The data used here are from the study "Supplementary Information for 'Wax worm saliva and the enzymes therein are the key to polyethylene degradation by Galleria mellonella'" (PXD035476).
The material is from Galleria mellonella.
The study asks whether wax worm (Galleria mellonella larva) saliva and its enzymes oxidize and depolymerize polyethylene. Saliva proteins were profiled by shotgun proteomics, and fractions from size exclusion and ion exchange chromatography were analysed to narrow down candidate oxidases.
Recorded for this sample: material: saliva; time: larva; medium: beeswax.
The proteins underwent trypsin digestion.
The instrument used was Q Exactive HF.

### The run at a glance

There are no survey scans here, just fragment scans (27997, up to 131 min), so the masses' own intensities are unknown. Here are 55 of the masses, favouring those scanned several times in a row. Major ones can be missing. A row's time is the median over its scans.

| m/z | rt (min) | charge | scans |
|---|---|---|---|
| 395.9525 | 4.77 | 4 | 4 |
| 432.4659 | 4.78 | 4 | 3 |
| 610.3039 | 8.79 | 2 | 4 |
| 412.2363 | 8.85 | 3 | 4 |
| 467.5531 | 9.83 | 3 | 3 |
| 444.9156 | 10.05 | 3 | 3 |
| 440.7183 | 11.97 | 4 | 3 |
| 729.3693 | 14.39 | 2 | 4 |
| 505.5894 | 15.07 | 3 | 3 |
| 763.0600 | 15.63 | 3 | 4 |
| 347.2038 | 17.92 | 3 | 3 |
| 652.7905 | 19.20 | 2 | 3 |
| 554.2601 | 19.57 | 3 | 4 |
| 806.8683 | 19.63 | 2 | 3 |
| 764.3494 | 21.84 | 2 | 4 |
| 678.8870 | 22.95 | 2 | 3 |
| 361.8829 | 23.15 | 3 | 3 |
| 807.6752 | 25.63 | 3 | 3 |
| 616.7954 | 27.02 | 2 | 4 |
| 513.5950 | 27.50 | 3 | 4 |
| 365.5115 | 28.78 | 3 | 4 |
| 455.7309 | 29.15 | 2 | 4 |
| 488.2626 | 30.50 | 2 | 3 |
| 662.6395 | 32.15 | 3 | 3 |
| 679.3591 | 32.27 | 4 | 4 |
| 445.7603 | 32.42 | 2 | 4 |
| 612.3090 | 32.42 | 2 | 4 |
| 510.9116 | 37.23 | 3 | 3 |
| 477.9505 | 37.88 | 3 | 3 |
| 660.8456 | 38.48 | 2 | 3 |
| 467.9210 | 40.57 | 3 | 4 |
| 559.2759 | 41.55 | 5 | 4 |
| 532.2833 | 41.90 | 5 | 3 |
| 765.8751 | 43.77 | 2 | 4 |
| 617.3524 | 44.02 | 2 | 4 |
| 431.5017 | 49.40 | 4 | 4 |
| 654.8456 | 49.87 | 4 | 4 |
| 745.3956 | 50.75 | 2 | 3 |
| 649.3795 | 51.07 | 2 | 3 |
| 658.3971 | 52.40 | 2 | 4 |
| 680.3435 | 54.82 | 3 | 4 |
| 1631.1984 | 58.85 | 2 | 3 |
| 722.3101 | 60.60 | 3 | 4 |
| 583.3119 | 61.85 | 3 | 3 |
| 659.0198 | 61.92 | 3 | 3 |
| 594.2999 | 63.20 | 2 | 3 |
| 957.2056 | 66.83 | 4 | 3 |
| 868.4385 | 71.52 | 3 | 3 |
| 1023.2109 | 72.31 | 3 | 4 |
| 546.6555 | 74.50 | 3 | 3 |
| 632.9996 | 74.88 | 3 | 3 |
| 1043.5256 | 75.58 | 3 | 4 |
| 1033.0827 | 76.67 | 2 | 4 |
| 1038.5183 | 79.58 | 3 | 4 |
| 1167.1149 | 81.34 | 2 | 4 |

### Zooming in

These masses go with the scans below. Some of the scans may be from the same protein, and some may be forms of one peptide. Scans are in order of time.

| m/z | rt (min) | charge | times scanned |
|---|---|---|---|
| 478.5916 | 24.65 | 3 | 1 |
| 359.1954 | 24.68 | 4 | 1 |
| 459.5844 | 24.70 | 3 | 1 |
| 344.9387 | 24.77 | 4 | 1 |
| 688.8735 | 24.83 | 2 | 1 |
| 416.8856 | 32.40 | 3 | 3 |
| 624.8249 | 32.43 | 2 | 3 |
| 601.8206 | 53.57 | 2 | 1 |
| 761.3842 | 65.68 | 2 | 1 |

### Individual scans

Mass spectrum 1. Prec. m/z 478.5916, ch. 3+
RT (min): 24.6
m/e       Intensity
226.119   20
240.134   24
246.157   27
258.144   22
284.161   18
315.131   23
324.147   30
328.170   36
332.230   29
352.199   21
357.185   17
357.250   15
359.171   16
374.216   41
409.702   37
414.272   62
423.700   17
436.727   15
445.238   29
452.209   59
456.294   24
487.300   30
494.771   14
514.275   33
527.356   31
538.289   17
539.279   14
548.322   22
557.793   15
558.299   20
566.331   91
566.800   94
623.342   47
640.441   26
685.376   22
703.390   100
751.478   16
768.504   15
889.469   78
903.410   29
Ions assigned: 332.23 = y2 +K(+57.02)K, 566.33 = y4 +SF, 703.39 = y5 +H, 352.20 = y5++, 889.47 = y6 +W, 445.24 = y6++, 494.77 = y7++ +V, 538.29 = y8++ +S, 566.80 = y9++ +G, 623.34 = y10++ +L, 548.32 = y4-H2O, 685.38 = y5-H2O, 436.73 = y6-NH3++, 557.79 = y9-H2O++, 284.16 = b3-H2O, 240.13 = int(LGS-H2O), 258.14 = int(LGS), 324.15 = int(WH), 558.30 = y9-H2O++ isotope
Likeliest peptide: STLGSVWHSFK(+57.02)K
Certainty: moderate, 65%
Close rivals: STLGSVWHSFKK(+57.02), very weak, 5%; other, very weak, 30%
Positional isomers that this scan does not fully resolve.
Source protein: Chitinase-like protein EN03 isoform X1 (LOC113519442, A0A6J1X3D8), if the peptide is right

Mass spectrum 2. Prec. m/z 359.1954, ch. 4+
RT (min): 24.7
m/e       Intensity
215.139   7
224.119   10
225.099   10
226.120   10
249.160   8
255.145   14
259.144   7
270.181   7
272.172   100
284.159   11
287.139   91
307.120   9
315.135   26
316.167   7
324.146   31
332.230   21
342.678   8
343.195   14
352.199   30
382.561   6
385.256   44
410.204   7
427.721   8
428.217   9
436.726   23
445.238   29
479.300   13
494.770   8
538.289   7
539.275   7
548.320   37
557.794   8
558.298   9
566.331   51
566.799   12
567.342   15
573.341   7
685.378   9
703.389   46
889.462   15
Ions assigned: 332.23 = y2 +K(+57.02)K, 479.30 = y3 +F, 566.33 = y4 +S, 703.39 = y5 +H, 352.20 = y5++, 889.46 = y6 +W, 445.24 = y6++, 494.77 = y7++ +V, 538.29 = y8++ +S, 566.80 = y9++ +G, 548.32 = y4-H2O, 685.38 = y5-H2O, 343.20 = y5-H2O++, 436.73 = y6-NH3++, 557.79 = y9-H2O++, 284.16 = b3-H2O, 428.22 = b5-H2O, 215.14 = int(TL), 225.10 = int(HS), 324.15 = int(WH), 558.30 = y9-H2O++ isotope
Likeliest peptide: STLGSVWHSFK(+57.02)K
Certainty: moderate, 70%
Close rivals: other, very weak, 30%
Source protein: Chitinase-like protein EN03 isoform X1 (LOC113519442, A0A6J1X3D8), if the peptide is right

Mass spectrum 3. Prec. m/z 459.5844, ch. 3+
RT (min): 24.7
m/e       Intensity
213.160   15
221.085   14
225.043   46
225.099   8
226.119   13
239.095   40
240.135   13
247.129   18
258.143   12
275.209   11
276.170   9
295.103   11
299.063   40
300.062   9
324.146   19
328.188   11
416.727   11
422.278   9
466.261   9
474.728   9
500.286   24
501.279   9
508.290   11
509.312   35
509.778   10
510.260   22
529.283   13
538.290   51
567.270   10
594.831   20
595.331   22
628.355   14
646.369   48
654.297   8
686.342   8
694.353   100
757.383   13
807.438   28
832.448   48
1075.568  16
Ions assigned: 275.21 = y2 +KK, 422.28 = y3 +F, 509.31 = y4 +S, 646.37 = y5 +H, 832.45 = y6 +W, 416.73 = y6++, 466.26 = y7++ +V, 509.78 = y8++ +S, 1075.57 = y9 +G, 538.29 = y9++, 594.83 = y10++ +L, 628.36 = y5-H2O, 529.28 = y9-H2O++, 240.14 = int(LGS-H2O), 258.14 = int(LGS), 595.33 = y10++ isotope
Likeliest peptide: STLGSVWHSFKK
Certainty: very strong, 99%
Close rivals: none in contention
Source protein: Chitinase-like protein EN03 isoform X1 (LOC113519442, A0A6J1X3D8)

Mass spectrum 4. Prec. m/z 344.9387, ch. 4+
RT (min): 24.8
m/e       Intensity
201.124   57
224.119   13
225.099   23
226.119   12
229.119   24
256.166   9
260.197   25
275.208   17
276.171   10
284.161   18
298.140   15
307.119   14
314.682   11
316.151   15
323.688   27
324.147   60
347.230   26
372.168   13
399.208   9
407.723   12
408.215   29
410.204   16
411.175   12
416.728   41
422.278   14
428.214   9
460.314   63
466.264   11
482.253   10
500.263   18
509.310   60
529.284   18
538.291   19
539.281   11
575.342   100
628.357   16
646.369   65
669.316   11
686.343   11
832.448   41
The same neutral mass as scan 3, in a different charge state and at about the same time. Shared peaks include that scan's y2, y3, y4, y5, y6, y6++, y7++ and y9++.
Ions assigned: 275.21 = y2 +KK, 422.28 = y3 +F, 509.31 = y4 +S, 646.37 = y5 +H, 323.69 = y5++, 832.45 = y6 +W, 416.73 = y6++, 466.26 = y7++ +V, 538.29 = y9++ +GS, 628.36 = y5-H2O, 314.68 = y5-H2O++, 407.72 = y6-H2O++, 408.22 = y6-NH3++, 529.28 = y9-H2O++, 284.16 = b3-H2O, 428.21 = b5-H2O, 225.10 = int(HS), 276.17 = int(FK), 324.15 = int(WH), 372.17 = int(HSF), 500.26 = int(HSFK)
Likeliest peptide: STLGSVWHSFKK
Certainty: very strong, 99%
Close rivals: none in contention
Source protein: Chitinase-like protein EN03 isoform X1 (LOC113519442, A0A6J1X3D8)

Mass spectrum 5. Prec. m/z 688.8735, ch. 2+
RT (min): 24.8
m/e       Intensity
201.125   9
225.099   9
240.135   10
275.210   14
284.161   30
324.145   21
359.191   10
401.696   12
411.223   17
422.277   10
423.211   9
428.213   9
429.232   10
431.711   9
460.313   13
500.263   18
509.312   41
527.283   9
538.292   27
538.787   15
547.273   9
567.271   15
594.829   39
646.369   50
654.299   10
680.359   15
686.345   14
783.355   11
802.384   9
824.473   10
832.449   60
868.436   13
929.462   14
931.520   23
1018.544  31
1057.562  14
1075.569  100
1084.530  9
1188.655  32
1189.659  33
The same neutral mass as scan 3, in a different charge state and at about the same time. Shared peaks include that scan's y2, y3, y4, y5, y6, y9, y9++ and y10++.
Ions assigned: 275.21 = y2 +KK, 422.28 = y3 +F, 509.31 = y4 +S, 646.37 = y5 +H, 832.45 = y6 +W, 931.52 = y7 +V, 1018.54 = y8 +S, 1075.57 = y9 +G, 538.29 = y9++, 1188.66 = y10 +L, 594.83 = y10++, 359.19 = b4, 868.44 = b8, 1057.56 = y9-H2O, 284.16 = b3-H2O, 428.21 = b5-H2O, 527.28 = b6-H2O, 1084.53 = b10-H2O, 680.36 = precursor-NH3++, 225.10 = int(HS), 324.15 = int(WH), 500.26 = int(HSFK), 1189.66 = y10 isotope
Likeliest peptide: STLGSVWHSFKK
Certainty: very strong, 99%
Close rivals: none in contention
Source protein: Chitinase-like protein EN03 isoform X1 (LOC113519442, A0A6J1X3D8)

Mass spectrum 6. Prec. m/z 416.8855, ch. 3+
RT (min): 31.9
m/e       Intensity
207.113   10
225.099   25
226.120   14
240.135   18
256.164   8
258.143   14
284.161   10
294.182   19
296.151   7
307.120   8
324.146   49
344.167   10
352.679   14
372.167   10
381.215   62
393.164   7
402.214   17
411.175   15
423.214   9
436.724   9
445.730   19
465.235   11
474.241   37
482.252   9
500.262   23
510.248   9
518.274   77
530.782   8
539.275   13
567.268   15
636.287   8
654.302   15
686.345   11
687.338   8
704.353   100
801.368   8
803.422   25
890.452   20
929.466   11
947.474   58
Compared with scan 4, this peptide measures about 128.09 Da lighter. Shifted by that mass, divided by the ion's charge: scan 4's y3 to 294.18 (y2 here), y4 to 381.22 (y3 here), y5 to 518.27 (y4 here), y6 to 704.35 (y5 here), y6++ to 352.68 (y5++ here).
Ions assigned: 294.18 = y2 +FK, 381.22 = y3 +S, 518.27 = y4 +H, 704.35 = y5 +W, 352.68 = y5++, 803.42 = y6 +V, 402.21 = y6++, 890.45 = y7 +S, 445.73 = y7++, 947.47 = y8 +G, 474.24 = y8++, 530.78 = y9++ +L, 500.26 = y4-H2O, 686.35 = y5-H2O, 344.17 = y5-NH3++, 436.72 = y7-H2O++, 929.47 = y8-H2O, 465.24 = y8-H2O++, 284.16 = b3-H2O, 225.10 = int(HS), 240.14 = int(LGS-H2O), 258.14 = int(LGS), 296.15 = int(WH-CO), 324.15 = int(WH), 372.17 = int(HSF), 411.18 = int(WHS), 423.21 = int(VWH), 510.25 = int(SVWH)
Likeliest peptide: STLGSVWHSFK
Certainty: very strong, 99%
Close rivals: none in contention
Source protein: Chitinase-like protein EN03 isoform X1 (LOC113519442, A0A6J1X3D8)

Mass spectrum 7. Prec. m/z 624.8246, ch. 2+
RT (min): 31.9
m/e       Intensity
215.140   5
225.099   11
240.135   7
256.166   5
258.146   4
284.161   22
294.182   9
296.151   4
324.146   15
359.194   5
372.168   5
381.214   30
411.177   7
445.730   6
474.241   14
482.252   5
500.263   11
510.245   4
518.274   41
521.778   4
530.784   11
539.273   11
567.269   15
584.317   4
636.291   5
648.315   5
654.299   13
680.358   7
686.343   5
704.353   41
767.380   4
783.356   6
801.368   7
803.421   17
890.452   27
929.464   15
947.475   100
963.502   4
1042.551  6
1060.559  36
Same neutral mass as scan 6, at another charge and at about the same time. Shared peaks include scan 6's y4, y5, y6, y7, y7++, y8, y8++ and y9++.
Ions assigned: 294.18 = y2 +FK, 381.21 = y3 +S, 518.27 = y4 +H, 704.35 = y5 +W, 803.42 = y6 +V, 890.45 = y7 +S, 445.73 = y7++, 947.48 = y8 +G, 474.24 = y8++, 1060.56 = y9 +L, 530.78 = y9++, 359.19 = b4, 500.26 = y4-H2O, 686.34 = y5-H2O, 929.46 = y8-H2O, 1042.55 = y9-H2O, 521.78 = y9-H2O++, 284.16 = b3-H2O, 215.14 = int(TL), 225.10 = int(HS), 240.14 = int(LGS-H2O), 258.15 = int(LGS), 296.15 = int(WH-CO), 324.15 = int(WH), 372.17 = int(HSF), 411.18 = int(WHS), 510.25 = int(SVWH)
Likeliest peptide: STLGSVWHSFK
Certainty: very strong, 99%
Close rivals: none in contention
Source protein: Chitinase-like protein EN03 isoform X1 (LOC113519442, A0A6J1X3D8)

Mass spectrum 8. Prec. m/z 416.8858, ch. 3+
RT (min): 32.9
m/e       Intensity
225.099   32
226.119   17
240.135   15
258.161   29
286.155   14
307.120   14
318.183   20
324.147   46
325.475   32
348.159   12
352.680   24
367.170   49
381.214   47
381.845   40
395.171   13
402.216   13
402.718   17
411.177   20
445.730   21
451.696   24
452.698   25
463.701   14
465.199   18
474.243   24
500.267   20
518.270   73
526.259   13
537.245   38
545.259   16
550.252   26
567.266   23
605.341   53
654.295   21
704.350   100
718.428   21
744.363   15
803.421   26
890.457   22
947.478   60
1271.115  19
Same precursor as scan 6. Recurring here: that scan's y5, y5++, y6, y6++, y7, y7++, y8 and y8++.
Ions assigned: 381.21 = y3 +SFK, 518.27 = y4 +H, 704.35 = y5 +W, 352.68 = y5++, 803.42 = y6 +V, 402.22 = y6++, 890.46 = y7 +S, 445.73 = y7++, 947.48 = y8 +G, 474.24 = y8++, 500.27 = y4-H2O, 411.18 = int(WHS)
Likeliest peptide: STLGSVWHSFK
Certainty: very strong, 99%
Close rivals: none in contention
Source protein: Chitinase-like protein EN03 isoform X1 (LOC113519442, A0A6J1X3D8)

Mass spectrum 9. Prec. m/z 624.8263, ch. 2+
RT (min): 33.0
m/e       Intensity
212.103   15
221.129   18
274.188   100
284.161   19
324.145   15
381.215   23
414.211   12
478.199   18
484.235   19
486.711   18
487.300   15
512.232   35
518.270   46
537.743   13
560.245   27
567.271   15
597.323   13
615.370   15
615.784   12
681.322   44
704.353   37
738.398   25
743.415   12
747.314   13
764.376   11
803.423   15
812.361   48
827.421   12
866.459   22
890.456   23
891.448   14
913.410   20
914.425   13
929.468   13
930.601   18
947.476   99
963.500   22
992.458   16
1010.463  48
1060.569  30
Same neutral mass as scan 8, at another charge and at about the same time. Shared peaks include scan 8's y3, y4, y5, y6, y7 and y8.
Ions assigned: 381.22 = y3 +SFK, 518.27 = y4 +H, 704.35 = y5 +W, 803.42 = y6 +V, 890.46 = y7 +S, 947.48 = y8 +G, 1060.57 = y9 +L, 929.47 = y8-H2O, 284.16 = b3-H2O
Likeliest peptide: STLGSVWHSFK
Certainty: very strong, 99%
Close rivals: none in contention
Source protein: Chitinase-like protein EN03 isoform X1 (LOC113519442, A0A6J1X3D8)

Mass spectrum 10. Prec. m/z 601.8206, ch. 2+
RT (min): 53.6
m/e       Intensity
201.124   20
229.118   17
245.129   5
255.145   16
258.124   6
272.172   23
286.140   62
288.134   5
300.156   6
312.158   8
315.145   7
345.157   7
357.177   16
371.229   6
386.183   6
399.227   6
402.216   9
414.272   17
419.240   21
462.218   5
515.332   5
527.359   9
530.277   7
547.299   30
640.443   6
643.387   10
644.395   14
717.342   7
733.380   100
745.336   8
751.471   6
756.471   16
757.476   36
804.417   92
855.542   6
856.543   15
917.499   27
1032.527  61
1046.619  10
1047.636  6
Ions assigned: 272.17 = y2 +PR, 419.24 = y3 +F, 547.30 = y4 +Q, 733.38 = y5 +W, 804.42 = y6 +A, 917.50 = y7 +L, 1032.53 = y8 +D, 286.14 = b3 +GID, 399.23 = b4 +L, 255.15 = y2-NH3, 402.22 = y3-NH3, 530.28 = y4-NH3, 371.23 = a4, 201.12 = int(ID-CO), 229.12 = int(ID), 245.13 = int(FP), 258.12 = int(AW), 300.16 = int(DLA), 315.15 = int(WQ), 386.18 = int(AWQ)
Likeliest peptide: GIDLAWQFPR
Certainty: very strong, 99%
Close rivals: none in contention
Source protein: Chitinase-like protein EN03 isoform X1 (LOC113519442, A0A6J1X3D8)

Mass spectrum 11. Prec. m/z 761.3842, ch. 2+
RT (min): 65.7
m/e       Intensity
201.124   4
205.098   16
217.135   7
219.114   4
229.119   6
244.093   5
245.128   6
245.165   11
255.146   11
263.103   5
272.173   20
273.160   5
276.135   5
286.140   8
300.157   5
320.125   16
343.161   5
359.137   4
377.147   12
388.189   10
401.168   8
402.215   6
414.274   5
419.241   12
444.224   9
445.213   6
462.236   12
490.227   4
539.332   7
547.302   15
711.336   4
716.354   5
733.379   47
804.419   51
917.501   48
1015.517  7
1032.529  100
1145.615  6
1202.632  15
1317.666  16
Compared with scan 10, this peptide measures about 319.13 Da heavier. Recurring here: that scan's y2, y3, y4, y5, y6, y7 and y8.
Ions assigned: 272.17 = y2 +PR, 419.24 = y3 +F, 547.30 = y4 +Q, 733.38 = y5 +W, 804.42 = y6 +A, 917.50 = y7 +L, 1032.53 = y8 +D, 1145.62 = y9 +I, 1202.63 = y10 +G, 1317.67 = y11 +D, 205.10 = b2 +GF, 320.13 = b3 +D, 377.15 = b4 +G, 490.23 = b5 +I, 255.15 = y2-NH3, 402.22 = y3-NH3, 716.35 = y5-NH3, 359.14 = b4-H2O, 462.24 = a5, 201.12 = int(ID-CO), 217.14 = int(FP-CO), 229.12 = int(ID), 245.13 = int(FP), 263.10 = int(FD), 276.14 = int(QF), 286.14 = int(DGI), 300.16 = int(DLA), 401.17 = int(DGID)
Likeliest peptide: GFDGIDLAWQFPR
Certainty: very strong, 99%
Close rivals: none in contention
Source protein: Chitinase-like protein EN03 isoform X1 (LOC113519442, A0A6J1X3D8)

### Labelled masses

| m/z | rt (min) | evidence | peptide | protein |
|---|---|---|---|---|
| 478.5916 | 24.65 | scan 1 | STLGSVWHSFK(+57.02)K (uncertain) | Chitinase-like protein EN03 isoform X1 (A0A6J1X3D8), if the peptide is right |
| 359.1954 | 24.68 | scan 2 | STLGSVWHSFK(+57.02)K (uncertain) | Chitinase-like protein EN03 isoform X1 (A0A6J1X3D8), if the peptide is right |
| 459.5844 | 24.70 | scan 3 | STLGSVWHSFKK | Chitinase-like protein EN03 isoform X1 (A0A6J1X3D8) |
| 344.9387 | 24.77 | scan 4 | STLGSVWHSFKK | Chitinase-like protein EN03 isoform X1 (A0A6J1X3D8) |
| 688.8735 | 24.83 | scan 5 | STLGSVWHSFKK | Chitinase-like protein EN03 isoform X1 (A0A6J1X3D8) |
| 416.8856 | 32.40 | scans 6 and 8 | STLGSVWHSFK | Chitinase-like protein EN03 isoform X1 (A0A6J1X3D8) |
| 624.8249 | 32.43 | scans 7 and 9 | STLGSVWHSFK | Chitinase-like protein EN03 isoform X1 (A0A6J1X3D8) |
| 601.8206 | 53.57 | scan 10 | GIDLAWQFPR | Chitinase-like protein EN03 isoform X1 (A0A6J1X3D8) |
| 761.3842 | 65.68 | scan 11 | GFDGIDLAWQFPR | Chitinase-like protein EN03 isoform X1 (A0A6J1X3D8) |

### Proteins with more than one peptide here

- Scans 3, 4, 5, 6, 7, 8, 9, 10 and 11: 4 peptides of Chitinase-like protein EN03 isoform X1 (LOC113519442, A0A6J1X3D8). These scans cover residues 150-162 and 170-181 of its 443 residues. Scans 1 and 2 may belong here too.